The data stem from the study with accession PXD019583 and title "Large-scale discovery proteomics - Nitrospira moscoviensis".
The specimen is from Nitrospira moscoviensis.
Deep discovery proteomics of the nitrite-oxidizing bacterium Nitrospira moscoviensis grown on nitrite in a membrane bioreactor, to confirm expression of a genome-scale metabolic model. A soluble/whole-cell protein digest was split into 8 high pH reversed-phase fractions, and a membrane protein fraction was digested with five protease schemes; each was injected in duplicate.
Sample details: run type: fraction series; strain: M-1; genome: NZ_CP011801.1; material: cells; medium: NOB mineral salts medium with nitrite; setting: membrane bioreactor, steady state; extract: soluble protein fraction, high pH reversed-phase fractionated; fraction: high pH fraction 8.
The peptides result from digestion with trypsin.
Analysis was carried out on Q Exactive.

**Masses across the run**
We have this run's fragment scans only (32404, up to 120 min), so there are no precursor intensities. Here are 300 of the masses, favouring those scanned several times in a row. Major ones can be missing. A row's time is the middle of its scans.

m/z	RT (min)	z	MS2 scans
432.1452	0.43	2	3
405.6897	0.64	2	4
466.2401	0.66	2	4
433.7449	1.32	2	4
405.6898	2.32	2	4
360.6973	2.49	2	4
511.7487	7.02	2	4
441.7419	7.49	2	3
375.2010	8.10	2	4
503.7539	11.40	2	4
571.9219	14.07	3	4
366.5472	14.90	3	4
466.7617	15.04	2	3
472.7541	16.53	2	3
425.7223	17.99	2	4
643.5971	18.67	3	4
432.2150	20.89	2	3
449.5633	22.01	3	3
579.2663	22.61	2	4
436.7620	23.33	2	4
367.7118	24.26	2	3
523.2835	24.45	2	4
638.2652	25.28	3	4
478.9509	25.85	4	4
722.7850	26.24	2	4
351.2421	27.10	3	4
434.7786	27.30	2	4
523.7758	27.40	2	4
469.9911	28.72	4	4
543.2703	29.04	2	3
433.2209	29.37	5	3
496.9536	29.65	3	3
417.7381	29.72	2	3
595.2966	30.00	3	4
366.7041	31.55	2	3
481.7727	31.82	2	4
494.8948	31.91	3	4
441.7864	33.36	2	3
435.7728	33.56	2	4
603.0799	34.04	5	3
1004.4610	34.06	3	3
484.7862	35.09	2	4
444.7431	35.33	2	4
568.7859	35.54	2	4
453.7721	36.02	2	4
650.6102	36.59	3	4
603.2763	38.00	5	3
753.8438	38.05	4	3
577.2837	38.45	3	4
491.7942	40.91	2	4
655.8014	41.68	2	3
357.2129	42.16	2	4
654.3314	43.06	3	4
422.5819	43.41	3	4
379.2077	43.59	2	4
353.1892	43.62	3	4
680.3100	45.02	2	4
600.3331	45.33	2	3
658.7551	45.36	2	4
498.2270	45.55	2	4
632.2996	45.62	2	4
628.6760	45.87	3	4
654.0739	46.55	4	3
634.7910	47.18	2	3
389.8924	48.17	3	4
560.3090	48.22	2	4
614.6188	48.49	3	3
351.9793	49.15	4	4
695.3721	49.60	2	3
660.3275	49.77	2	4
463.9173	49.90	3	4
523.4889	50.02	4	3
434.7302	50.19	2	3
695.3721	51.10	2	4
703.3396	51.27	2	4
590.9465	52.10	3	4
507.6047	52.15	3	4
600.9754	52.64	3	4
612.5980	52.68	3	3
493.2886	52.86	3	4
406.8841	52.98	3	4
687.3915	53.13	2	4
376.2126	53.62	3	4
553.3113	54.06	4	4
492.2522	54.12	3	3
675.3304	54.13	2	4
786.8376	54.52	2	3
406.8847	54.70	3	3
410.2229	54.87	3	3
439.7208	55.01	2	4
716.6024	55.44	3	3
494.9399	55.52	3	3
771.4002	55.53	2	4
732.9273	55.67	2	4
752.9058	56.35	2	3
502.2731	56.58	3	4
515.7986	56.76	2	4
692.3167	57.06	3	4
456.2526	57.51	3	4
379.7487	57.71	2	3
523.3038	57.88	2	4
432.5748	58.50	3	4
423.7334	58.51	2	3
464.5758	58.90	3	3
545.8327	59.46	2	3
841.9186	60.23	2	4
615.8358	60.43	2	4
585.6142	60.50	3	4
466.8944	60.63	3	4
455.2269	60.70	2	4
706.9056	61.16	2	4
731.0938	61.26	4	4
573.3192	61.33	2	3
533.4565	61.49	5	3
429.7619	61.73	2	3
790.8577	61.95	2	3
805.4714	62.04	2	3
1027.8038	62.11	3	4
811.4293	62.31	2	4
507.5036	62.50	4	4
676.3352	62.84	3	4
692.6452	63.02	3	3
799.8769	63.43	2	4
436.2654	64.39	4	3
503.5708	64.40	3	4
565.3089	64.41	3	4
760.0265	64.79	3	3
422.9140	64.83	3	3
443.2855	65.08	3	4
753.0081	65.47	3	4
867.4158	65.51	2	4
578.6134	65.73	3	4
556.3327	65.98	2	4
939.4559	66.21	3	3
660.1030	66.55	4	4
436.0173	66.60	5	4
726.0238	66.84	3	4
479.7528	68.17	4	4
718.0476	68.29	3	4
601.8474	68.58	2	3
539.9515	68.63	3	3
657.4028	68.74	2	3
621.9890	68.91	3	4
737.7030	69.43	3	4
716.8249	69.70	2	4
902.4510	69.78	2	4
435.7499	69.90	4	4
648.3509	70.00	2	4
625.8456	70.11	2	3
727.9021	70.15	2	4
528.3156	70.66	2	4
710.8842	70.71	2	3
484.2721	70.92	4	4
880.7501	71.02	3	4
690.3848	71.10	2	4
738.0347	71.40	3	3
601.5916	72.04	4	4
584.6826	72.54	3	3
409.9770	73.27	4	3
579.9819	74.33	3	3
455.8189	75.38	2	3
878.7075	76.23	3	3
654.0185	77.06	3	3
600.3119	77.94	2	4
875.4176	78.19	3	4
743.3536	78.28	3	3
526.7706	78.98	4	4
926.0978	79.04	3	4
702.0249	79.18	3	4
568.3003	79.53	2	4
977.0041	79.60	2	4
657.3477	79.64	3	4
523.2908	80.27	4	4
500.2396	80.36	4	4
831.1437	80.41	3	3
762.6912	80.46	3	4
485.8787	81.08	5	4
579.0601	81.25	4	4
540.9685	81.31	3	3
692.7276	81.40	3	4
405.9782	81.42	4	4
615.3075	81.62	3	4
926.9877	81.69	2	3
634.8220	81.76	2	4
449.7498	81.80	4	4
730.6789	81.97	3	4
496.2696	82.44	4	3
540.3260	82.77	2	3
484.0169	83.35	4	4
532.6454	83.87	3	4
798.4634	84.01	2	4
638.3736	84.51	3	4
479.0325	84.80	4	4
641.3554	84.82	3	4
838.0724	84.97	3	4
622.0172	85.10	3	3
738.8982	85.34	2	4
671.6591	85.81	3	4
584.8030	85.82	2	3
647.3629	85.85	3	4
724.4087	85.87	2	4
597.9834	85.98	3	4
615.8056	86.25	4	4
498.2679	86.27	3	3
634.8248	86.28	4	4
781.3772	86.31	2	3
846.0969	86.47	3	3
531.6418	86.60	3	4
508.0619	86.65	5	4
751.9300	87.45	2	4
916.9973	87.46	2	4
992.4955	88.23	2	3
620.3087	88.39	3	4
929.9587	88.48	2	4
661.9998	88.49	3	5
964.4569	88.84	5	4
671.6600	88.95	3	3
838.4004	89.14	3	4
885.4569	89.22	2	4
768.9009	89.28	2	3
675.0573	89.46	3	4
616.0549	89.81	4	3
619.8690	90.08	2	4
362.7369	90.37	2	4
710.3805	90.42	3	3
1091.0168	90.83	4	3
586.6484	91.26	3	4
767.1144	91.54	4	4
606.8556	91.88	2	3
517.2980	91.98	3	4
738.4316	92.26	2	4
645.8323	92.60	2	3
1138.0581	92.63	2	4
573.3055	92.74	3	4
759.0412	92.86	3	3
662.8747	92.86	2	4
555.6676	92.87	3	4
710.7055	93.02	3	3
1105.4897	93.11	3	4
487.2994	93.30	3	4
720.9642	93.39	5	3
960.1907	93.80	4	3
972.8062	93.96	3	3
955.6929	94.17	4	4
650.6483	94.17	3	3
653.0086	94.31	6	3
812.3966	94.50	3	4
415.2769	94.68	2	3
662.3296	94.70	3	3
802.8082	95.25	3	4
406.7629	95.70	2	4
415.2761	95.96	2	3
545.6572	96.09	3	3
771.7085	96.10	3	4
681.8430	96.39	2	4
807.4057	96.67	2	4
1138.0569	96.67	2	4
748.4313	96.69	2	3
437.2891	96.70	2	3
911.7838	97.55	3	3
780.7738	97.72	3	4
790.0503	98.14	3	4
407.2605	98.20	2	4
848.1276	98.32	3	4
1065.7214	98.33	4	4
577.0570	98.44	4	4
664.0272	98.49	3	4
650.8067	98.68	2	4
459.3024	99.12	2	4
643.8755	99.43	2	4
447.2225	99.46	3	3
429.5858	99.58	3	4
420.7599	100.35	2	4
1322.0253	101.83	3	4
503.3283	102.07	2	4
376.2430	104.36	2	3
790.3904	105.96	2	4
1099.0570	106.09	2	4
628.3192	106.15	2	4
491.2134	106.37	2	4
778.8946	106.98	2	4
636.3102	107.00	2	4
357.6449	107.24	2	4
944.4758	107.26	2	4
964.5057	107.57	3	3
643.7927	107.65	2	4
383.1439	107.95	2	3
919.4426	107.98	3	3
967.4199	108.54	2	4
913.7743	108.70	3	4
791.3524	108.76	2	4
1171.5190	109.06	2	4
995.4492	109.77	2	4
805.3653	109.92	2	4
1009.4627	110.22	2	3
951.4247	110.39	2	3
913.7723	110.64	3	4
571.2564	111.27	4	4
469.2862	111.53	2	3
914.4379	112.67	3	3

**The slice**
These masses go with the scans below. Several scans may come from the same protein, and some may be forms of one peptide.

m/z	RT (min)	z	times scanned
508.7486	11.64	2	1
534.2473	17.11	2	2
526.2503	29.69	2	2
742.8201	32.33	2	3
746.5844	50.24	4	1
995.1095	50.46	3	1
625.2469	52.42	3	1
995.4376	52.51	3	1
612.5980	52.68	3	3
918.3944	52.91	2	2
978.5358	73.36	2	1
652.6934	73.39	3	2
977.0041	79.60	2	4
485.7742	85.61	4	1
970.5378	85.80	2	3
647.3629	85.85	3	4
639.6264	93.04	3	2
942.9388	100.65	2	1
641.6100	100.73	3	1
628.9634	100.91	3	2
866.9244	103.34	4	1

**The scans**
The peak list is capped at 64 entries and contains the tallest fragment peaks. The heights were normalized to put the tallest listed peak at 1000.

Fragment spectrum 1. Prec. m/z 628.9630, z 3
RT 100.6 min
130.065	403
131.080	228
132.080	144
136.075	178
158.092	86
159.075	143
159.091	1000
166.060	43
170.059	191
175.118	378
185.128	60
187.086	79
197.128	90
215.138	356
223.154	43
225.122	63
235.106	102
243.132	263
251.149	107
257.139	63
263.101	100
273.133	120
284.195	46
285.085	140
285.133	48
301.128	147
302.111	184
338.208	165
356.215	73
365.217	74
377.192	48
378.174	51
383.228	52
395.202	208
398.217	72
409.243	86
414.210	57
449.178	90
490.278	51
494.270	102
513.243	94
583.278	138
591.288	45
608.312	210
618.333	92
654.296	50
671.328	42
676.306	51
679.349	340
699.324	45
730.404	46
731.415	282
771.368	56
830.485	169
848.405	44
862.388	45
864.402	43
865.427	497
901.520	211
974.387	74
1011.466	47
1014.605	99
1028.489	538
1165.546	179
Possible identities:
- GTWDFLHYWANVGYR | secure, 99%
Source protein: Uncharacterized protein (NITMOv2_1266, A0A0K2G9Z6)
Peak annotations: 131.08 = a(2); 136.08 = immonium Y; 158.09 = y(1)-NH3; 159.08 = b(2); 159.09 = immonium W; 175.12 = y(1); 223.15 = internal LH-CO; 235.11 = internal DF-CO; 251.15 = internal LH; 263.10 = internal DF; 273.13 = internal HY-CO; 301.13 = internal HY; 302.11 = internal WD; 377.19 = y(3)-H2O; 378.17 = y(3)-NH3; 395.20 = y(3); 398.22 = internal FLH; 414.21 = internal LHY; 449.18 = internal WDF; 494.27 = y(4); 513.24 = internal DFLH; 583.28 = y(9)++; 591.29 = y(5)-NH3; 608.31 = y(5); 679.35 = y(6); 848.41 = y(7)-NH3; 865.43 = y(7); 1011.47 = y(8)-NH3; 1028.49 = y(8); 1165.55 = y(9)

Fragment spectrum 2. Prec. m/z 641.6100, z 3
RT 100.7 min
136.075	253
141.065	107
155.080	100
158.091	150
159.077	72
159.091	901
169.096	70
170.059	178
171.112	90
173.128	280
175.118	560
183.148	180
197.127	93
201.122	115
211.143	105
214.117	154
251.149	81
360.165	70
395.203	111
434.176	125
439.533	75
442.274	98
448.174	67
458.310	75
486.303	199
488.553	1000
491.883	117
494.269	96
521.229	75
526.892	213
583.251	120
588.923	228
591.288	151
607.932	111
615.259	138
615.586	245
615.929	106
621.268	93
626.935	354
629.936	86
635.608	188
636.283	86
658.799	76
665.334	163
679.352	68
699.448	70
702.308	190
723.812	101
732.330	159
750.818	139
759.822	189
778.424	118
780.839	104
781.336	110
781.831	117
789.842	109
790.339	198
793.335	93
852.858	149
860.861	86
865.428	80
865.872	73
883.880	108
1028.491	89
Possible identities: unknown

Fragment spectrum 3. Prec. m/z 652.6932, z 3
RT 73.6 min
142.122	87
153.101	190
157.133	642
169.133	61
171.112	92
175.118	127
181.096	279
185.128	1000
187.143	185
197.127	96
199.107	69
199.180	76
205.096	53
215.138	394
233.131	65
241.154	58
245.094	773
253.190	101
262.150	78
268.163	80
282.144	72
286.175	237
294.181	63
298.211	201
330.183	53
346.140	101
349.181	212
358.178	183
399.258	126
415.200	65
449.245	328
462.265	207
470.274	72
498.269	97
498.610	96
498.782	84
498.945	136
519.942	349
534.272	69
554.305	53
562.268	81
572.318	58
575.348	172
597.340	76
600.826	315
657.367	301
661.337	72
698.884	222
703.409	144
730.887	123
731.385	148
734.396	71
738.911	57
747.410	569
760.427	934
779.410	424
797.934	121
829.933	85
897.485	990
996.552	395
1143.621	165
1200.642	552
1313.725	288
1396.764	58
Possible identities:
- LAITPM(ox)IGFVHGQLLSSR | secure, 99%
Source protein: Uncharacterized protein (NITMOv2_1266, A0A0K2G9Z6)
Peak annotations: 157.13 = a(2); 171.11 = internal IG; 175.12 = y(1); 181.10 = internal TP-H2O; 185.13 = b(2); 187.14 = internal IT-CO; 197.13 = internal IT-H2O; 199.11 = internal TP; 205.10 = internal GF; 215.14 = internal IT; 245.09 = internal PM(ox); 262.15 = y(2); 268.16 = internal AIT-H2O; 286.18 = internal AIT; 298.21 = b(3); 346.14 = internal TPM(ox); 349.18 = y(3); 358.18 = internal PM(ox)I; 399.26 = b(4); 415.20 = internal PM(ox)IG; 449.25 = y(8)++; 462.27 = y(4); 498.78 = y(9)++; 562.27 = internal PM(ox)IGF; 572.32 = y(10)++; 575.35 = y(5); 600.83 = y(11)++; 657.37 = y(12)++; 661.34 = internal PM(ox)IGFV; 698.88 = y(13)-CH4SO++; 703.41 = y(6); 730.89 = y(13)++; 731.39 = y(13)++ isotope; 747.41 = y(14)-CH4SO++; 760.43 = y(7); 779.41 = y(14)++; 797.93 = y(15)-CH4SO++; 829.93 = y(15)++; 897.49 = y(8); 996.55 = y(9); 1143.62 = y(10); 1200.64 = y(11); 1313.73 = y(12); 1396.76 = y(13)-CH4SO

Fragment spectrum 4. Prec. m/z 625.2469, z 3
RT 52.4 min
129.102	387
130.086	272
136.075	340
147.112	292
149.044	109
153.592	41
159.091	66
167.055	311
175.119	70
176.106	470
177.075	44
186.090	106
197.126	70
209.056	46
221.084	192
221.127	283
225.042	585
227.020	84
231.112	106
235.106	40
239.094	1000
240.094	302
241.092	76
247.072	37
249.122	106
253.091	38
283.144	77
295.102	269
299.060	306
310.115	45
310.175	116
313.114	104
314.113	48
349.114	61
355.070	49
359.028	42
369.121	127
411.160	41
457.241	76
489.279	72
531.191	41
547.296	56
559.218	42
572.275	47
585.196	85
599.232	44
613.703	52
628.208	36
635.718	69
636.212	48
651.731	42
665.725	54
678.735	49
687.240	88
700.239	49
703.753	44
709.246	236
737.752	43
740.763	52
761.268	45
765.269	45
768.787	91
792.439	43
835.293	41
Possible identities:
- FTTGHDFTDNQDFYK + a calcium ion in place of two protons (+37.947 Da) (site open) | uncertain, 40%
Source protein: Uncharacterized protein (NITMOv2_1266, A0A0K2G9Z6), if the peptide is right
Peak annotations: 129.10 = y(1)-H2O; 130.09 = y(1)-NH3; 136.08 = immonium Y; 147.11 = y(1); 221.13 = a(2); 231.11 = b(2)-H2O; 249.12 = b(2); 310.18 = y(2); 349.11 = b(6)++; 457.24 = y(3); 572.28 = y(4); 651.73 = b(11)++; 700.24 = b(12)-H2O++; 709.25 = b(12)++

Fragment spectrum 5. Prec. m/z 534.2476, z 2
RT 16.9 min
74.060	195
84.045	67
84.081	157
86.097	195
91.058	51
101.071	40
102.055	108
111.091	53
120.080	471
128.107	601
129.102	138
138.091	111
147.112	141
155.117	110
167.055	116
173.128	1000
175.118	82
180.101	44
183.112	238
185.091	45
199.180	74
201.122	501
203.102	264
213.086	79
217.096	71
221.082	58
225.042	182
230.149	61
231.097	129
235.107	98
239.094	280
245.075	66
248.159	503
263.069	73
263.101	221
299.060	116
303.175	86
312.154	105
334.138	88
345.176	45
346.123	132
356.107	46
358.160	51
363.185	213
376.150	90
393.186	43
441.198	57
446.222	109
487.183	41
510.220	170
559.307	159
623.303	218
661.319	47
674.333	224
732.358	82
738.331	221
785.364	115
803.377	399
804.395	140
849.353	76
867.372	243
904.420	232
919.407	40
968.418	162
Possible identities:
- VTEDLM(ox)DTK | secure, 99%
Source protein: Uncharacterized protein (NITMOv2_1266, A0A0K2G9Z6)
Peak annotations: 74.06 = immonium T; 84.05 = immonium E-H2O; 84.08 = immonium K-NH3; 86.10 = immonium L/I; 102.06 = immonium E; 129.10 = y(1)-H2O; 147.11 = y(1); 173.13 = a(2); 183.11 = b(2)-H2O; 201.12 = b(2); 230.15 = y(2)-H2O; 248.16 = y(2); 312.15 = y(5)++; 345.18 = y(3)-H2O; 346.12 = internal TED; 358.16 = internal EDL; 363.19 = y(3); 376.15 = internal DLM(ox); 446.22 = y(4)-CH4SO; 510.22 = y(4); 559.31 = y(5)-CH4SO; 623.30 = y(5); 674.33 = y(6)-CH4SO; 738.33 = y(6); 803.38 = y(7)-CH4SO; 867.37 = y(7); 904.42 = y(8)-CH4SO; 968.42 = y(8)

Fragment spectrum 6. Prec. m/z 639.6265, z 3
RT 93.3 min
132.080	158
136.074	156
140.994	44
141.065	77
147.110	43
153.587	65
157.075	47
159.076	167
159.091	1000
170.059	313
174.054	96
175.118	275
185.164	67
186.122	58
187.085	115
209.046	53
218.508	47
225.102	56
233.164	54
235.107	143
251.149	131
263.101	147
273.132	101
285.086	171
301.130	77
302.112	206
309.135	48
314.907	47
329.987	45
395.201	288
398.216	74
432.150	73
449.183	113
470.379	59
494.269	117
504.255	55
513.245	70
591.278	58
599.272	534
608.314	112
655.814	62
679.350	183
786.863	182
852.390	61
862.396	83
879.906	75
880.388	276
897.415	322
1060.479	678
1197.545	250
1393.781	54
Against scan 1, the neutral mass is about 31.99 Da heavier. Shared peaks include that scan's b(2), y(1), y(3), y(4), y(5) and y(6). Moved by the same mass, divided by the ion's charge: that scan's y(7) to 897.42, y(8) to 1060.48, y(9) to 1197.55, y(9)++ to 599.27.
Possible identities:
- GTWDFLHYW(diox)ANVGYR | probable, 90%
Source protein: Uncharacterized protein (NITMOv2_1266, A0A0K2G9Z6)
Peak annotations: 136.07 = immonium Y; 141.07 = b(2)-H2O; 159.08 = b(2); 159.09 = immonium W; 175.12 = y(1); 235.11 = internal DF-CO; 251.15 = internal LH; 263.10 = internal DF; 273.13 = internal HY-CO; 301.13 = internal HY; 302.11 = internal WD; 395.20 = y(3); 398.22 = internal FLH; 449.18 = internal WDF; 494.27 = y(4); 513.25 = internal DFLH; 599.27 = y(9)++; 608.31 = y(5); 655.81 = y(10)++; 679.35 = y(6); 786.86 = y(12)++; 879.91 = y(13)++; 880.39 = y(7)-NH3; 897.42 = y(7); 1060.48 = y(8); 1197.55 = y(9)

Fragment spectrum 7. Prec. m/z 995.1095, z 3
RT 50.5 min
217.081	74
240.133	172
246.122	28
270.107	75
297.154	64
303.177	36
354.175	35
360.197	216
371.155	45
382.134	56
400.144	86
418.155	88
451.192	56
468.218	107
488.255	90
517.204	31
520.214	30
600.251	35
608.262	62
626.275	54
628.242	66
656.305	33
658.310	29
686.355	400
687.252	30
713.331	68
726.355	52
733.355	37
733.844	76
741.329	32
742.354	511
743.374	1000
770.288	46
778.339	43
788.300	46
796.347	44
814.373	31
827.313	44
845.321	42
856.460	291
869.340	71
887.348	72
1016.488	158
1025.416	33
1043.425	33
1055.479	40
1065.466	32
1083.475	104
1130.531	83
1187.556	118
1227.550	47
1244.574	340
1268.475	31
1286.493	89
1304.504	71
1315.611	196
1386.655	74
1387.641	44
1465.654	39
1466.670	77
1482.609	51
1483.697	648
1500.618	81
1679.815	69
Possible identities:
- SEGGSPGDTGPTC(cam)TPVPAAGGNC(cam)LGPTQGGAR | secure, 99%
Source protein: Uncharacterized protein (NITMOv2_1266, A0A0K2G9Z6)
Peak annotations: 217.08 = b(2); 240.13 = internal PAA; 270.11 = internal PGD; 297.15 = internal PAAG; 303.18 = y(3); 354.18 = internal PAAGG; 360.20 = y(4); 371.16 = internal PGDT; 400.14 = b(5)-H2O; 418.16 = b(5); 468.22 = internal PAAGGN; 488.26 = y(5); 656.31 = internal PTC(cam)TPV; 658.31 = y(14)++; 686.36 = y(7); 687.25 = b(8); 726.36 = y(8)-NH3; 733.36 = y(16)-H2O++; 733.84 = y(16)-NH3++; 742.35 = y(16)++; 743.37 = y(8); 770.29 = b(9)-H2O; 788.30 = b(9); 827.31 = b(10)-H2O; 845.32 = b(10); 856.46 = y(9); 1016.49 = y(10); 1025.42 = b(12)-H2O; 1043.43 = b(12); 1130.53 = y(11); 1187.56 = y(12); 1227.55 = y(13)-NH3; 1244.57 = y(13); 1286.49 = b(14)-H2O; 1304.50 = b(14); 1315.61 = y(14); 1386.66 = y(15); 1466.67 = y(16)-NH3; 1482.61 = b(16)-H2O; 1483.70 = y(16); 1500.62 = b(16); 1679.82 = y(18)

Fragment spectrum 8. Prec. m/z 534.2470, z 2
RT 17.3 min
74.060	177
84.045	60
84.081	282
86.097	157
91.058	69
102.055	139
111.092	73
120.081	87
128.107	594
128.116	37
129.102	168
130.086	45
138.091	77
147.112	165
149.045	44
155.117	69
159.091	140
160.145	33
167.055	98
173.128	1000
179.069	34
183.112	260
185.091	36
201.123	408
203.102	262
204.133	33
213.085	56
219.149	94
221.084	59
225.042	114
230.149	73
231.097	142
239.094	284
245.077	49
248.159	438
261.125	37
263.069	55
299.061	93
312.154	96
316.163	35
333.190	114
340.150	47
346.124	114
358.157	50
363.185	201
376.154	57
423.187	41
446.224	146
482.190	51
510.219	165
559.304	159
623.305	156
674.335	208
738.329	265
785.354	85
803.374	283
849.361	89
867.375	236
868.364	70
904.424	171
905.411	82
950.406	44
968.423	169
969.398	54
Same precursor as scan 5 and at about the same time. Recurring here: that scan's y(2), y(3), y(4), y(5), y(5)++, y(6), y(7) and y(8).
Possible identities:
- VTEDLM(ox)DTK | secure, 99%
Source protein: Uncharacterized protein (NITMOv2_1266, A0A0K2G9Z6)
Peak annotations: 74.06 = immonium T; 84.05 = immonium E-H2O; 84.08 = immonium K-NH3; 86.10 = immonium L/I; 102.06 = immonium E; 129.10 = y(1)-H2O; 130.09 = y(1)-NH3; 147.11 = y(1); 173.13 = a(2); 183.11 = b(2)-H2O; 201.12 = b(2); 203.10 = internal TE-CO; 213.09 = internal TE-H2O; 230.15 = y(2)-H2O; 231.10 = internal TE; 245.08 = internal ED; 248.16 = y(2); 261.13 = internal LM(ox); 263.07 = internal M(ox)D; 312.15 = y(5)++; 340.15 = internal EDL-H2O; 346.12 = internal TED; 358.16 = internal EDL; 363.19 = y(3); 376.15 = internal DLM(ox); 446.22 = y(4)-CH4SO; 510.22 = y(4); 559.30 = y(5)-CH4SO; 623.31 = y(5); 674.34 = y(6)-CH4SO; 738.33 = y(6); 803.37 = y(7)-CH4SO; 849.36 = y(7)-H2O; 867.38 = y(7); 904.42 = y(8)-CH4SO; 950.41 = y(8)-H2O; 968.42 = y(8)

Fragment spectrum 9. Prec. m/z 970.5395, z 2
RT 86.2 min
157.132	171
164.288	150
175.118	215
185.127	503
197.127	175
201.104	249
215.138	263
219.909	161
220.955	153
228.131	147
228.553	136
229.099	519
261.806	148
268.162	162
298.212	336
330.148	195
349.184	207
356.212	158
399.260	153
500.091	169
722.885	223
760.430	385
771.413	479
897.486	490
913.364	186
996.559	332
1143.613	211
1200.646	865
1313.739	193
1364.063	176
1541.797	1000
Relative to scan 3, the neutral mass is about 15.99 Da lighter. Shared peaks include scan 3's y(1), y(3), y(7), y(8), y(9), y(10), y(11) and y(12). Moved by the same mass, divided by the ion's charge: scan 3's y(13)++ to 722.89, y(14)++ to 771.41.
Possible identities:
- LAITPMIGFVHGQLLSSR | secure, 99%
Source protein: Uncharacterized protein (NITMOv2_1266, A0A0K2G9Z6)
Peak annotations: 157.13 = a(2); 175.12 = y(1); 185.13 = b(2); 197.13 = internal IT-H2O; 201.10 = internal PM-CO; 215.14 = internal IT; 229.10 = internal PM; 298.21 = b(3); 330.15 = internal TPM; 349.18 = y(3); 399.26 = b(4); 722.89 = y(13)++; 760.43 = y(7); 771.41 = y(14)++; 897.49 = y(8); 996.56 = y(9); 1143.61 = y(10); 1200.65 = y(11); 1313.74 = y(12); 1541.80 = y(14)

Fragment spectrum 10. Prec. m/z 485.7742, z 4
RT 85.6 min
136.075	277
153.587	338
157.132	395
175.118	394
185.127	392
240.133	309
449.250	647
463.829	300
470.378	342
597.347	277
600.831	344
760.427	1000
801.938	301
The same neutral mass as scan 9, at another charge. Recurring here: scan 9's b(2), y(1) and y(7).
Possible identities:
- LAITPMIGFVHGQLLSSR | probable, 90%
Source protein: Uncharacterized protein (NITMOv2_1266, A0A0K2G9Z6)
Peak annotations: 157.13 = a(2); 175.12 = y(1); 185.13 = b(2); 449.25 = y(8)++; 600.83 = y(11)++; 760.43 = y(7)

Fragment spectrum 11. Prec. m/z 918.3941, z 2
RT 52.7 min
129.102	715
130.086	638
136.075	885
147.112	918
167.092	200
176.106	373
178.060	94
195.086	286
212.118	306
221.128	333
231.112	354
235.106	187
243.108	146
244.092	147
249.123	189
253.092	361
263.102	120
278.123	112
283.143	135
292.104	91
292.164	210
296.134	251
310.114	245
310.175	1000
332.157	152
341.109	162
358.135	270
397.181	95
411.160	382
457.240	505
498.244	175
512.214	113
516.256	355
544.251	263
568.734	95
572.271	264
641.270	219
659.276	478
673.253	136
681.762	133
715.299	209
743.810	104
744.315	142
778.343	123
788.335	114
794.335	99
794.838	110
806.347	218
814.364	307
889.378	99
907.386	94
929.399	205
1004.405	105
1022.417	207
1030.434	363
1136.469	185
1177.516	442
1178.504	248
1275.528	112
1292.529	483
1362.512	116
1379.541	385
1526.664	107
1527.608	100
Possible identities:
- FTTGHDFTDNQDFYK | secure, 99%
Source protein: Uncharacterized protein (NITMOv2_1266, A0A0K2G9Z6)
Peak annotations: 129.10 = y(1)-H2O; 130.09 = y(1)-NH3; 136.08 = immonium Y; 147.11 = y(1); 167.09 = internal GH-CO; 195.09 = internal GH; 221.13 = a(2); 231.11 = b(2)-H2O; 235.11 = internal DF-CO; 243.11 = internal NQ; 244.09 = internal QD; 249.12 = b(2); 253.09 = internal HD; 263.10 = internal DF; 278.12 = internal TGH-H2O; 292.16 = y(2)-H2O; 296.13 = internal TGH; 310.11 = internal GHD; 310.18 = y(2); 332.16 = b(3)-H2O; 358.14 = internal DNQ; 397.18 = internal TTGH; 411.16 = internal TGHD; 457.24 = y(3); 516.26 = a(5); 544.25 = b(5); 568.73 = b(10)++; 572.27 = y(4); 641.27 = b(6)-H2O; 659.28 = b(6); 681.76 = b(12)-NH3++; 715.30 = y(11)++; 743.81 = y(12)++; 744.32 = y(12)++ isotope; 778.34 = a(7); 788.34 = b(7)-H2O; 794.34 = y(13)++; 794.84 = y(13)++ isotope; 806.35 = b(7); 814.36 = y(6); 889.38 = b(8)-H2O; 907.39 = b(8); 929.40 = y(7); 1004.41 = b(9)-H2O; 1022.42 = b(9); 1030.43 = y(8); 1136.47 = b(10); 1177.52 = y(9); 1275.53 = y(10)-NH3; 1292.53 = y(10); 1362.51 = b(12)-NH3; 1379.54 = b(12)

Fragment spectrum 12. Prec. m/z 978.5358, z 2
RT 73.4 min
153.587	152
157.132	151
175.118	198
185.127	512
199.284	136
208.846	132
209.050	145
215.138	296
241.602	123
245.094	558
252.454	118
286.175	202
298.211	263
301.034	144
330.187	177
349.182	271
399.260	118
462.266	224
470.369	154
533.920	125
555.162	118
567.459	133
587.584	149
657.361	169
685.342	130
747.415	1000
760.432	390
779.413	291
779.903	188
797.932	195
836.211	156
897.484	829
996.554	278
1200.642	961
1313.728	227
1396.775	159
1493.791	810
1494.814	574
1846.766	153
The same neutral mass as scan 3, at another charge and at about the same time. The peaks in common include scan 3's y(4), y(7), y(8), y(9), y(11), y(12), y(12)++ and y(14)++.
Possible identities:
- LAITPM(ox)IGFVHGQLLSSR | secure, 99%
Source protein: Uncharacterized protein (NITMOv2_1266, A0A0K2G9Z6)
Peak annotations: 157.13 = a(2); 175.12 = y(1); 185.13 = b(2); 215.14 = internal IT; 245.09 = internal PM(ox); 286.18 = internal AIT; 298.21 = b(3); 349.18 = y(3); 399.26 = b(4); 462.27 = y(4); 657.36 = y(12)++; 747.42 = y(14)-CH4SO++; 760.43 = y(7); 779.41 = y(14)++; 897.48 = y(8); 996.55 = y(9); 1200.64 = y(11); 1313.73 = y(12); 1494.81 = b(14)

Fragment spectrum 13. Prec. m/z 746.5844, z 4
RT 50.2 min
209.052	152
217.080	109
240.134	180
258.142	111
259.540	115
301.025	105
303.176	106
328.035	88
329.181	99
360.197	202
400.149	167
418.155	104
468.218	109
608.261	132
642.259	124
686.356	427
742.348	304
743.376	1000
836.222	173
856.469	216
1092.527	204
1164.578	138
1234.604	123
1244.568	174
Same neutral mass as scan 7, in a different charge state and at about the same time. Recurring here: scan 7's b(2), b(5), y(3), y(4), y(7), y(8), y(13) and y(16)++.
Possible identities:
- SEGGSPGDTGPTC(cam)TPVPAAGGNC(cam)LGPTQGGAR | probable, 90%
Source protein: Uncharacterized protein (NITMOv2_1266, A0A0K2G9Z6)
Peak annotations: 217.08 = b(2); 240.13 = internal PAA; 303.18 = y(3); 360.20 = y(4); 400.15 = b(5)-H2O; 418.16 = b(5); 468.22 = internal PAAGGN; 686.36 = y(7); 742.35 = y(16)++; 743.38 = y(8); 1244.57 = y(13)

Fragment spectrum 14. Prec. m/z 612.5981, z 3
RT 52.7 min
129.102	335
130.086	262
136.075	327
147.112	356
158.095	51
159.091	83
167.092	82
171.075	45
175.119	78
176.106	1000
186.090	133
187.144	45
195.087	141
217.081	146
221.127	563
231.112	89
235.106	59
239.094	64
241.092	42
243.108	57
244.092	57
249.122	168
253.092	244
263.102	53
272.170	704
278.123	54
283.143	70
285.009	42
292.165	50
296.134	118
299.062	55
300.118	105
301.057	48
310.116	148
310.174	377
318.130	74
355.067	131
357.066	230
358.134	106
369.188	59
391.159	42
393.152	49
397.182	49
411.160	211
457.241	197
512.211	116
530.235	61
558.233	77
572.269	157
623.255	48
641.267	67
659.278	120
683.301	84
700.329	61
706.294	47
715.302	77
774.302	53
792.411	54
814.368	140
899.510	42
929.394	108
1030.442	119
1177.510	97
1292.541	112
The same neutral mass as scan 11, in a different charge state and at about the same time. Shared peaks include scan 11's y(3), y(4), y(6), y(7), y(8), y(9), y(10) and y(11)++.
Possible identities:
- FTTGHDFTDNQDFYK | secure, 99%
Source protein: Uncharacterized protein (NITMOv2_1266, A0A0K2G9Z6)
Peak annotations: 129.10 = y(1)-H2O; 130.09 = y(1)-NH3; 136.08 = immonium Y; 147.11 = y(1); 221.13 = a(2); 231.11 = b(2)-H2O; 249.12 = b(2); 278.12 = y(4)-NH3++; 292.17 = y(2)-H2O; 296.13 = internal TGH; 310.17 = y(2); 358.13 = internal DNQ; 391.16 = internal QDF; 397.18 = internal TTGH; 411.16 = internal TGHD; 457.24 = y(3); 572.27 = y(4); 641.27 = b(6)-H2O; 659.28 = b(6); 683.30 = y(5)-NH3; 700.33 = y(5); 706.29 = y(11)-H2O++; 715.30 = y(11)++; 814.37 = y(6); 929.39 = y(7); 1030.44 = y(8); 1177.51 = y(9); 1292.54 = y(10)

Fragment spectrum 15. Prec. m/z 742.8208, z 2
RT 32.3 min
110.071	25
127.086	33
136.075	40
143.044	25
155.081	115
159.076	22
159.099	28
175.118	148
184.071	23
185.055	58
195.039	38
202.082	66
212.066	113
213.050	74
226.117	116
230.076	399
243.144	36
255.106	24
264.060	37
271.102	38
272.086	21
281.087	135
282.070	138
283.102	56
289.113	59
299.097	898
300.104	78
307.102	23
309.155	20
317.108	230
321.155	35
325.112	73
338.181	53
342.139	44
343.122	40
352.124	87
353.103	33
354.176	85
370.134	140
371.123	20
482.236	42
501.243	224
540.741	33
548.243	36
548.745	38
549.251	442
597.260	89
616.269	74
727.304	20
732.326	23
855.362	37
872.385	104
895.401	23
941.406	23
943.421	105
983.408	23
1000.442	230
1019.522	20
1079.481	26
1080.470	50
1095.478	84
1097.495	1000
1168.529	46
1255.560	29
Possible identities:
- DNSAPGAQQDYYR | secure, 99%
Source protein: Uncharacterized protein (NITMOv2_1266, A0A0K2G9Z6)
Peak annotations: 127.09 = internal PG-CO; 136.08 = immonium Y; 155.08 = internal PG; 159.08 = internal SA; 175.12 = y(1); 202.08 = a(2); 212.07 = b(2)-H2O; 213.05 = b(2)-NH3; 226.12 = internal APG; 230.08 = b(2); 289.11 = a(3); 299.10 = b(3)-H2O; 317.11 = b(3); 321.16 = y(2)-NH3; 338.18 = y(2); 354.18 = internal PGAQ; 370.13 = b(4)-H2O; 482.24 = internal PGAQQ; 501.24 = y(3); 540.74 = y(9)-NH3++; 549.25 = y(9)++; 597.26 = internal PGAQQD; 616.27 = y(4); 727.30 = y(5)-NH3; 855.36 = y(6)-NH3; 872.39 = y(6); 943.42 = y(7); 983.41 = y(8)-NH3; 1000.44 = y(8); 1079.48 = y(9)-H2O; 1080.47 = y(9)-NH3; 1097.50 = y(9); 1168.53 = y(10); 1255.56 = y(11)

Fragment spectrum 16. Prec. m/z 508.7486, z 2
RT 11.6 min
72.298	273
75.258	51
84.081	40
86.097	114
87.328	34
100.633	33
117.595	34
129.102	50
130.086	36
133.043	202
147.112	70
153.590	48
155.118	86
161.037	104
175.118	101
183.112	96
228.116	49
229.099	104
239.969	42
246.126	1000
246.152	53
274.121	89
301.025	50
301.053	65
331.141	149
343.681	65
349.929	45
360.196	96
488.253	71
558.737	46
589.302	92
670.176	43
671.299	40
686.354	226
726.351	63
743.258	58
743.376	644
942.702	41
Against scan 7, the neutral mass is about 1966.82 Da lighter. Shared peaks include scan 7's y(4), y(5), y(7) and y(8).
Possible identities:
- C(cam)LGPTQGGAR | secure, 99%
Source protein: Uncharacterized protein (NITMOv2_1266, A0A0K2G9Z6)
Peak annotations: 86.10 = immonium L/I; 133.04 = a(1); 175.12 = y(1); 246.13 = a(2); 246.15 = y(2); 274.12 = b(2); 331.14 = b(3); 343.68 = y(7)++; 360.20 = y(4); 488.25 = y(5); 589.30 = y(6); 686.35 = y(7); 726.35 = y(8)-NH3; 743.38 = y(8)

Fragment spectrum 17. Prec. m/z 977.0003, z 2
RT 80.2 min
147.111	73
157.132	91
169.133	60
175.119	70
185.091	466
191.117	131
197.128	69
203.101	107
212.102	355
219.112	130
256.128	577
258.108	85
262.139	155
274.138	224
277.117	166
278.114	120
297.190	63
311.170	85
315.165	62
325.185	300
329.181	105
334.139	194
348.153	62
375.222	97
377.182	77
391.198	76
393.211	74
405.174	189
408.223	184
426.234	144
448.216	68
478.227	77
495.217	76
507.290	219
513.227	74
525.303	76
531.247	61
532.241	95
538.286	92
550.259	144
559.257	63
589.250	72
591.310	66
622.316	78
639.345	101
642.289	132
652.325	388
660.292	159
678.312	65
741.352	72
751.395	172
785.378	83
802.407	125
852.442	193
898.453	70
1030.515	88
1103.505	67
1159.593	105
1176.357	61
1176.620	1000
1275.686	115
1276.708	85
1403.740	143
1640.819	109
Possible identities:
- TTAFEGAVPNITVNYIDK | secure, 99%
Source protein: Uncharacterized protein (NITMOv2_1266, A0A0K2G9Z6)
Peak annotations: 147.11 = y(1); 169.13 = internal VP-CO; 185.09 = b(2)-H2O; 191.12 = internal AF-CO; 197.13 = internal VP; 203.10 = b(2); 212.10 = internal PN; 219.11 = internal AF; 256.13 = b(3)-H2O; 258.11 = internal EGA; 262.14 = y(2); 274.14 = b(3); 277.12 = internal FE; 278.11 = internal NY; 311.17 = internal VPN; 315.17 = internal TVN; 325.19 = internal PNI; 329.18 = internal NIT; 334.14 = internal FEG; 348.15 = internal AFE; 375.22 = y(3); 377.18 = internal VNY; 391.20 = internal NYI; 405.17 = internal AFEG; 426.23 = internal PNIT; 478.23 = internal TVNY; 525.30 = internal PNITV; 532.24 = b(5)-H2O; 538.29 = y(4); 639.35 = internal PNITVN; 652.33 = y(5); 660.29 = b(7)-H2O; 678.31 = b(7); 751.40 = y(6); 852.44 = y(7); 1159.59 = y(10)-NH3; 1176.62 = y(10); 1275.69 = y(11); 1403.74 = y(13)

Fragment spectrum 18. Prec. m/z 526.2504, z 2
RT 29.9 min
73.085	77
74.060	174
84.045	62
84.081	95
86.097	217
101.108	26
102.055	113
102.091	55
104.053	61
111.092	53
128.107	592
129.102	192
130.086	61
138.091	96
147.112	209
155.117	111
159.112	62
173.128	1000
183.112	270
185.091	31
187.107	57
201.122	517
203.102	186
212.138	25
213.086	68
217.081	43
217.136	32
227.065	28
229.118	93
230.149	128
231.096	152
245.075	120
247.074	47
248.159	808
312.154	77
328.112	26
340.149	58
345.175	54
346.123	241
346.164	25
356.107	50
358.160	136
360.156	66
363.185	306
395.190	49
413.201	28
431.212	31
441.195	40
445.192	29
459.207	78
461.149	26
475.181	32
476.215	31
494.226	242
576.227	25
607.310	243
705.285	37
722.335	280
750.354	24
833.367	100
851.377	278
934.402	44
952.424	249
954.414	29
Compared with scan 8, this peptide measures about 15.99 Da lighter. Shared peaks include that scan's b(2), y(1), y(2) and y(3). Shifted by that mass: that scan's y(4) to 494.23, y(5) to 607.31, y(6) to 722.34, y(7) to 851.38, y(8) to 952.42.
Possible identities:
- VTEDLMDTK | secure, 99%
Source protein: Uncharacterized protein (NITMOv2_1266, A0A0K2G9Z6)
Peak annotations: 74.06 = immonium T; 84.05 = immonium E-H2O; 84.08 = immonium K-NH3; 86.10 = immonium L/I; 101.11 = immonium K; 102.06 = immonium E; 104.05 = immonium M; 129.10 = y(1)-H2O; 130.09 = y(1)-NH3; 147.11 = y(1); 173.13 = a(2); 183.11 = b(2)-H2O; 201.12 = b(2); 203.10 = internal TE-CO; 213.09 = internal TE-H2O; 217.08 = internal DT; 227.07 = internal ED-H2O; 229.12 = internal DL; 230.15 = y(2)-H2O; 231.10 = internal TE; 245.08 = internal ED; 247.07 = internal MD; 248.16 = y(2); 312.15 = b(3)-H2O; 328.11 = internal TED-H2O; 340.15 = internal EDL-H2O; 345.18 = y(3)-H2O; 346.12 = internal TED; 358.16 = internal EDL; 360.16 = internal DLM; 363.19 = y(3); 445.19 = b(4); 459.21 = internal TEDL; 475.18 = internal DLMD; 476.22 = y(4)-H2O; 494.23 = y(4); 607.31 = y(5); 722.34 = y(6); 833.37 = y(7)-H2O; 851.38 = y(7); 952.42 = y(8)

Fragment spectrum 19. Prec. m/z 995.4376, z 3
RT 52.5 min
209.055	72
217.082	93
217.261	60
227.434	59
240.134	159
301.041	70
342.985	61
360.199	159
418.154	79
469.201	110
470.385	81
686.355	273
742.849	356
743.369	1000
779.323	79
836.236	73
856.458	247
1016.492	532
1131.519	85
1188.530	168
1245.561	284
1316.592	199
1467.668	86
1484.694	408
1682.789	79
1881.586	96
Compared with scan 13, the neutral mass is about 0.98 Da heavier. The peaks in common include scan 13's b(2), b(5), y(4), y(7) and y(8). Moved by the same mass, divided by the ion's charge: scan 13's y(13) to 1245.56, y(16)++ to 742.85.
Possible identities:
- SEGGSPGDTGPTC(cam)TPVPAAGGN(deam)C(cam)LGPTQGGAR | probable, 90%
Source protein: Uncharacterized protein (NITMOv2_1266, A0A0K2G9Z6)
Peak annotations: 217.08 = b(2); 240.13 = internal PAA; 360.20 = y(4); 418.15 = b(5); 469.20 = internal PAAGGN(deam); 686.36 = y(7); 742.85 = y(16)++; 743.37 = y(8); 856.46 = y(9); 1016.49 = y(10); 1131.52 = y(11); 1188.53 = y(12); 1245.56 = y(13); 1316.59 = y(14); 1467.67 = y(16)-NH3; 1484.69 = y(16)

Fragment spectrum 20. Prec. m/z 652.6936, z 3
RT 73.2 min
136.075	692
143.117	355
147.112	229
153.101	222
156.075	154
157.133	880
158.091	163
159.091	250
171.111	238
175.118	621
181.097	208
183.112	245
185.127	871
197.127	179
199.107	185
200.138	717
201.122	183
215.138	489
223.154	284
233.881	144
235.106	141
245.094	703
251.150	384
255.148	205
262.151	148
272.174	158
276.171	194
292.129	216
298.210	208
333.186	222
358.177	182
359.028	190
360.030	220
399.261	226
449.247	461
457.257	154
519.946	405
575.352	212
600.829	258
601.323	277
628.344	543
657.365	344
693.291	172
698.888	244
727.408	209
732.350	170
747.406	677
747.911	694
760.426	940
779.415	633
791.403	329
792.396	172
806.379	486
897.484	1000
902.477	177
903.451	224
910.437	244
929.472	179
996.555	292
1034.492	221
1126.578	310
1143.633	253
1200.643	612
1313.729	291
Same precursor as scan 3 and at about the same time. Shared peaks include scan 3's y(8)++, y(9), y(10), y(11), y(11)++, y(12), y(12)++ and y(14)++.
Possible identities:
- LAITPM(ox)IGFVHGQLLSSR | secure, 99%
Source protein: Uncharacterized protein (NITMOv2_1266, A0A0K2G9Z6)
Peak annotations: 143.12 = internal IG-CO; 157.13 = a(2); 158.09 = y(1)-NH3; 171.11 = internal IG; 175.12 = y(1); 181.10 = internal TP-H2O; 183.11 = internal LS-H2O; 185.13 = b(2); 197.13 = internal IT-H2O; 199.11 = internal TP; 201.12 = internal LS; 215.14 = internal IT; 245.09 = internal PM(ox); 262.15 = y(2); 298.21 = b(3); 358.18 = internal PM(ox)I; 399.26 = b(4); 449.25 = y(8)++; 575.35 = y(5); 600.83 = y(11)++; 657.37 = y(12)++; 747.91 = b(14)++; 760.43 = y(7); 779.42 = y(14)++; 897.48 = y(8); 996.56 = y(9); 1126.58 = y(10)-NH3; 1143.63 = y(10); 1200.64 = y(11); 1313.73 = y(12)

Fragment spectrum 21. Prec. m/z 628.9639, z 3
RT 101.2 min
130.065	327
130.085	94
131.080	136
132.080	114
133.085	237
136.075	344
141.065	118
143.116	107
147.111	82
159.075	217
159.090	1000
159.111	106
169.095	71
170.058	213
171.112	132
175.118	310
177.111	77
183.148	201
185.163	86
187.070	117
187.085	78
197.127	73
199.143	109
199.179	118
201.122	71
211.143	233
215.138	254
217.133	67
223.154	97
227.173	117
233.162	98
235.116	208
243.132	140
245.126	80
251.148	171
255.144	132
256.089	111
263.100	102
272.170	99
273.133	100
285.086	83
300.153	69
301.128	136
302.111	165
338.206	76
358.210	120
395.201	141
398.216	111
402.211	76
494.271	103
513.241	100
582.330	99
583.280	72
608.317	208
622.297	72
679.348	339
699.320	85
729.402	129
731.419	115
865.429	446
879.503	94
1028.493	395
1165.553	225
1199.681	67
The same precursor as scan 1. Shared peaks include that scan's y(3), y(4), y(5), y(6), y(7), y(8), y(9) and y(9)++.
Possible identities:
- GTWDFLHYWANVGYR | secure, 99%
Source protein: Uncharacterized protein (NITMOv2_1266, A0A0K2G9Z6)
Peak annotations: 131.08 = a(2); 136.08 = immonium Y; 141.07 = b(2)-H2O; 159.08 = b(2); 159.09 = immonium W; 175.12 = y(1); 223.15 = internal LH-CO; 251.15 = internal LH; 263.10 = internal DF; 273.13 = internal HY-CO; 301.13 = internal HY; 302.11 = internal WD; 395.20 = y(3); 398.22 = internal FLH; 494.27 = y(4); 513.24 = internal DFLH; 583.28 = y(9)++; 608.32 = y(5); 679.35 = y(6); 865.43 = y(7); 1028.49 = y(8); 1165.55 = y(9)

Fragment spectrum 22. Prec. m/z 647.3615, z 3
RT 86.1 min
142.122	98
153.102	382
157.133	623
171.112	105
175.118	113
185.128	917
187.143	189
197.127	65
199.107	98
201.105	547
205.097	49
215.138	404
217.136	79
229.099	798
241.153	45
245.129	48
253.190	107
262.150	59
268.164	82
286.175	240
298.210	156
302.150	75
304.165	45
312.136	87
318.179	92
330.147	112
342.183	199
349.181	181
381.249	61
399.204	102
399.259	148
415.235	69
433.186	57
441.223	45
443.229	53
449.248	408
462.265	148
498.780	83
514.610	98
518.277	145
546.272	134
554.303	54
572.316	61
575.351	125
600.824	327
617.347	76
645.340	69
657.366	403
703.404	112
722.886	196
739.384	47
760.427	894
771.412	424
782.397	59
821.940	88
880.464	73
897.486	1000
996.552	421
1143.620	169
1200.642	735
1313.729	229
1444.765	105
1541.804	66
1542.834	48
The same neutral mass as scan 9, in a different charge state and at about the same time. The peaks in common include scan 9's y(7), y(8), y(9), y(10), y(11), y(12), y(13)++ and y(14)++.
Possible identities:
- LAITPMIGFVHGQLLSSR | secure, 99%
Source protein: Uncharacterized protein (NITMOv2_1266, A0A0K2G9Z6)
Peak annotations: 157.13 = a(2); 171.11 = internal IG; 175.12 = y(1); 185.13 = b(2); 187.14 = internal IT-CO; 197.13 = internal IT-H2O; 199.11 = internal TP; 201.11 = internal PM-CO; 205.10 = internal GF; 215.14 = internal IT; 217.14 = internal MI-CO; 229.10 = internal PM; 245.13 = internal MI; 262.15 = y(2); 268.16 = internal AIT-H2O; 286.18 = internal AIT; 298.21 = b(3); 302.15 = internal MIG; 304.17 = internal GFV; 312.14 = internal TPM-H2O; 318.18 = internal IGF; 330.15 = internal TPM; 342.18 = internal PMI; 349.18 = y(3); 381.25 = b(4)-H2O; 399.20 = internal PMIG; 399.26 = b(4); 441.22 = internal GFVH; 443.23 = internal ITPM; 449.25 = y(8)++; 462.27 = y(4); 498.78 = y(9)++; 546.27 = internal PMIGF; 572.32 = y(10)++; 575.35 = y(5); 600.82 = y(11)++; 645.34 = internal PMIGFV; 657.37 = y(12)++; 703.40 = y(6); 722.89 = y(13)++; 760.43 = y(7); 771.41 = y(14)++; 821.94 = y(15)++; 880.46 = y(8)-NH3; 897.49 = y(8); 996.55 = y(9); 1143.62 = y(10); 1200.64 = y(11); 1313.73 = y(12); 1444.77 = y(13)

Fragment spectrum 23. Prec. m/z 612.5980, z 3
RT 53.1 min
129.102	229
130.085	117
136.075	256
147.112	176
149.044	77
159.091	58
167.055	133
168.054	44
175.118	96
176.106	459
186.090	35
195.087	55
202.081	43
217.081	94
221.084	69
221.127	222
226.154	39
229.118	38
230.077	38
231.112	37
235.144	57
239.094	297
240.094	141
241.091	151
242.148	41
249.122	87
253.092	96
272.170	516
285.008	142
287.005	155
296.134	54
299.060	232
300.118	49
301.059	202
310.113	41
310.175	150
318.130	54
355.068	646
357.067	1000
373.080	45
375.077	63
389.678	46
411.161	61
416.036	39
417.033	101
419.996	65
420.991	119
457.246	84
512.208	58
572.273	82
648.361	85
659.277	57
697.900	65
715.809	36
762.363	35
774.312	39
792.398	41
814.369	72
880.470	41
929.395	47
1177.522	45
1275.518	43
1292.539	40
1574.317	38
The same precursor as scan 14 and at about the same time. The peaks in common include scan 14's y(1), y(2), y(3), y(4), y(6), y(7), y(9) and y(10).
Possible identities:
- FTTGHDFTDNQDFYK | secure, 99%
Source protein: Uncharacterized protein (NITMOv2_1266, A0A0K2G9Z6)
Peak annotations: 129.10 = y(1)-H2O; 130.09 = y(1)-NH3; 136.08 = immonium Y; 147.11 = y(1); 221.13 = a(2); 231.11 = b(2)-H2O; 249.12 = b(2); 310.18 = y(2); 457.25 = y(3); 572.27 = y(4); 659.28 = b(6); 814.37 = y(6); 929.40 = y(7); 1177.52 = y(9); 1275.52 = y(10)-NH3; 1292.54 = y(10)

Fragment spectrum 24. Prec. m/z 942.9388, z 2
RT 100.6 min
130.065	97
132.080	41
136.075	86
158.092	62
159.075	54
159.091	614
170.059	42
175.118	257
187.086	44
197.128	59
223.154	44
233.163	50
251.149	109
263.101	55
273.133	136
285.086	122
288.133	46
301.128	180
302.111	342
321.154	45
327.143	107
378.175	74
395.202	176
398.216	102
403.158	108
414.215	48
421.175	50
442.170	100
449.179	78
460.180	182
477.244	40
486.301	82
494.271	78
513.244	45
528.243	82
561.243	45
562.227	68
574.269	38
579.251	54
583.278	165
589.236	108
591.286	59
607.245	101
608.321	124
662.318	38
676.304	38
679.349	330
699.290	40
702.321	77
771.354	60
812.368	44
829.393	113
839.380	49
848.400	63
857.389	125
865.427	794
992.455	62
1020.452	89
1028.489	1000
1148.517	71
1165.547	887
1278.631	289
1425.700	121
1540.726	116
Same neutral mass as scan 1, at another charge and at about the same time. Shared peaks include that scan's y(1), y(3), y(4), y(6), y(7), y(8), y(9) and y(9)++.
Possible identities:
- GTWDFLHYWANVGYR | secure, 99%
Source protein: Uncharacterized protein (NITMOv2_1266, A0A0K2G9Z6)
Peak annotations: 136.08 = immonium Y; 158.09 = y(1)-NH3; 159.08 = b(2); 159.09 = immonium W; 175.12 = y(1); 223.15 = internal LH-CO; 251.15 = internal LH; 263.10 = internal DF; 273.13 = internal HY-CO; 288.13 = internal TW; 301.13 = internal HY; 302.11 = internal WD; 321.15 = y(2)-NH3; 327.14 = b(3)-H2O; 378.18 = y(3)-NH3; 395.20 = y(3); 398.22 = internal FLH; 403.16 = internal TWD; 414.22 = internal LHY; 442.17 = b(4)-H2O; 449.18 = internal WDF; 460.18 = b(4); 477.24 = y(4)-NH3; 494.27 = y(4); 513.24 = internal DFLH; 579.25 = a(5); 583.28 = y(9)++; 589.24 = b(5)-H2O; 591.29 = y(5)-NH3; 607.25 = b(5); 662.32 = y(6)-NH3; 679.35 = y(6); 702.32 = b(6)-H2O; 829.39 = a(7); 839.38 = b(7)-H2O; 848.40 = y(7)-NH3; 857.39 = b(7); 865.43 = y(7); 992.46 = a(8); 1020.45 = b(8); 1028.49 = y(8); 1148.52 = y(9)-NH3; 1165.55 = y(9); 1278.63 = y(10); 1425.70 = y(11); 1540.73 = y(12)

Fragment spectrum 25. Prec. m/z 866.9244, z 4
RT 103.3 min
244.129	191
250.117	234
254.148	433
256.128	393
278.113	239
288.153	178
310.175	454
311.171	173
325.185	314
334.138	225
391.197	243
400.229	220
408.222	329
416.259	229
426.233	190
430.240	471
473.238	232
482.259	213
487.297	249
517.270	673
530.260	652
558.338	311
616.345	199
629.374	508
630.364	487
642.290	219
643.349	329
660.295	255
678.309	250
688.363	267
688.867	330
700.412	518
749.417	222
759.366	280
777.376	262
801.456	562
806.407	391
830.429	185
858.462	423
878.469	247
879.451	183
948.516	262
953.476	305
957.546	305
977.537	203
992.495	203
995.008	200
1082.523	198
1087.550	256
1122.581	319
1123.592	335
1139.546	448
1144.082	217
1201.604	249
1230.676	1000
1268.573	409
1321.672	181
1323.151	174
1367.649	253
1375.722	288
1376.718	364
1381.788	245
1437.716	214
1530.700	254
Possible identities:
- TTAFEGAVPNITVNYIDKYVEGEFYLGYYK | probable, 90%
Source protein: Uncharacterized protein (NITMOv2_1266, A0A0K2G9Z6)
Peak annotations: 256.13 = b(3)-H2O; 310.18 = y(2); 311.17 = internal VPN; 325.19 = internal PNI; 334.14 = internal FEG; 391.20 = internal NYI; 426.23 = internal PNIT; 473.24 = y(3); 530.26 = y(4); 643.35 = y(5); 660.30 = b(7)-H2O; 678.31 = b(7); 759.37 = b(8)-H2O; 777.38 = b(8); 806.41 = y(6); 953.48 = y(7); 1082.52 = y(8); 1139.55 = y(9); 1268.57 = y(10); 1367.65 = y(11); 1530.70 = y(12)

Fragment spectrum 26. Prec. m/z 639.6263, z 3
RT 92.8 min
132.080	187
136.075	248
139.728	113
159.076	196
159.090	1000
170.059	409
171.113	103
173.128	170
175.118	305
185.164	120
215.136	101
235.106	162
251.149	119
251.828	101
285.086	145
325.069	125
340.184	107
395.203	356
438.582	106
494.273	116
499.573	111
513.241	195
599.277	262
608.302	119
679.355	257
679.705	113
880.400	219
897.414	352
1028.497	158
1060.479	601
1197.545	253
The same precursor as scan 6 and at about the same time. Recurring here: that scan's y(1), y(3), y(4), y(6), y(7), y(8), y(9) and y(9)++.
Possible identities:
- GTWDFLHYW(diox)ANVGYR | probable, 90%
Source protein: Uncharacterized protein (NITMOv2_1266, A0A0K2G9Z6)
Peak annotations: 136.08 = immonium Y; 159.08 = b(2); 159.09 = immonium W; 175.12 = y(1); 251.15 = internal LH; 340.18 = y(6)++; 395.20 = y(3); 494.27 = y(4); 599.28 = y(9)++; 679.36 = y(6); 880.40 = y(7)-NH3; 897.41 = y(7); 1060.48 = y(8); 1197.55 = y(9)

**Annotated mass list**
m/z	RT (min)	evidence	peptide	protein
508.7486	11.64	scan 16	C(cam)LGPTQGGAR	Uncharacterized protein (A0A0K2G9Z6)
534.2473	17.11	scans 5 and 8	VTEDLM(ox)DTK	Uncharacterized protein (A0A0K2G9Z6)
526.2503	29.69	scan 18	VTEDLMDTK	Uncharacterized protein (A0A0K2G9Z6)
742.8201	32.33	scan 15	DNSAPGAQQDYYR	Uncharacterized protein (A0A0K2G9Z6)
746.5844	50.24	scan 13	SEGGSPGDTGPTC(cam)TPVPAAGGNC(cam)LGPTQGGAR	Uncharacterized protein (A0A0K2G9Z6)
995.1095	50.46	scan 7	SEGGSPGDTGPTC(cam)TPVPAAGGNC(cam)LGPTQGGAR	Uncharacterized protein (A0A0K2G9Z6)
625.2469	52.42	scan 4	FTTGHDFTDNQDFYK with a calcium ion in place of two protons (+37.947 Da); the site is not settled (only a guess)	Uncharacterized protein (A0A0K2G9Z6), if the peptide is right
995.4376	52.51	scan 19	SEGGSPGDTGPTC(cam)TPVPAAGGN(deam)C(cam)LGPTQGGAR	Uncharacterized protein (A0A0K2G9Z6)
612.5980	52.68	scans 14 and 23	FTTGHDFTDNQDFYK	Uncharacterized protein (A0A0K2G9Z6)
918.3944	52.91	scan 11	FTTGHDFTDNQDFYK	Uncharacterized protein (A0A0K2G9Z6)
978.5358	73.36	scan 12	LAITPM(ox)IGFVHGQLLSSR	Uncharacterized protein (A0A0K2G9Z6)
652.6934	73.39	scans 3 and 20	LAITPM(ox)IGFVHGQLLSSR	Uncharacterized protein (A0A0K2G9Z6)
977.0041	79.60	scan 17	TTAFEGAVPNITVNYIDK	Uncharacterized protein (A0A0K2G9Z6)
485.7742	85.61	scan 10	LAITPMIGFVHGQLLSSR	Uncharacterized protein (A0A0K2G9Z6)
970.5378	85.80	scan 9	LAITPMIGFVHGQLLSSR	Uncharacterized protein (A0A0K2G9Z6)
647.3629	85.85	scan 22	LAITPMIGFVHGQLLSSR	Uncharacterized protein (A0A0K2G9Z6)
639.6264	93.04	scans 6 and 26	GTWDFLHYW(diox)ANVGYR	Uncharacterized protein (A0A0K2G9Z6)
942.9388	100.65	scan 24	GTWDFLHYWANVGYR	Uncharacterized protein (A0A0K2G9Z6)
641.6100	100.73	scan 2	unlabelled	-
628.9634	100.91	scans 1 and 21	GTWDFLHYWANVGYR	Uncharacterized protein (A0A0K2G9Z6)
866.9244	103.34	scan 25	TTAFEGAVPNITVNYIDKYVEGEFYLGYYK	Uncharacterized protein (A0A0K2G9Z6)

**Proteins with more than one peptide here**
- Scans 1, 3, 5, 6, 7, 8, 9, 10, 11, 12, 13, 14, 15, 16, 17, 18, 19, 20, 21, 22, 23, 24, 25 and 26: 9 peptides of Uncharacterized protein (NITMOv2_1266, A0A0K2G9Z6). These scans cover residues 62-70, 141-158, 173-202, 206-252, 271-283 and 301-315 of its 322 residues. Scan 4 may belong here too.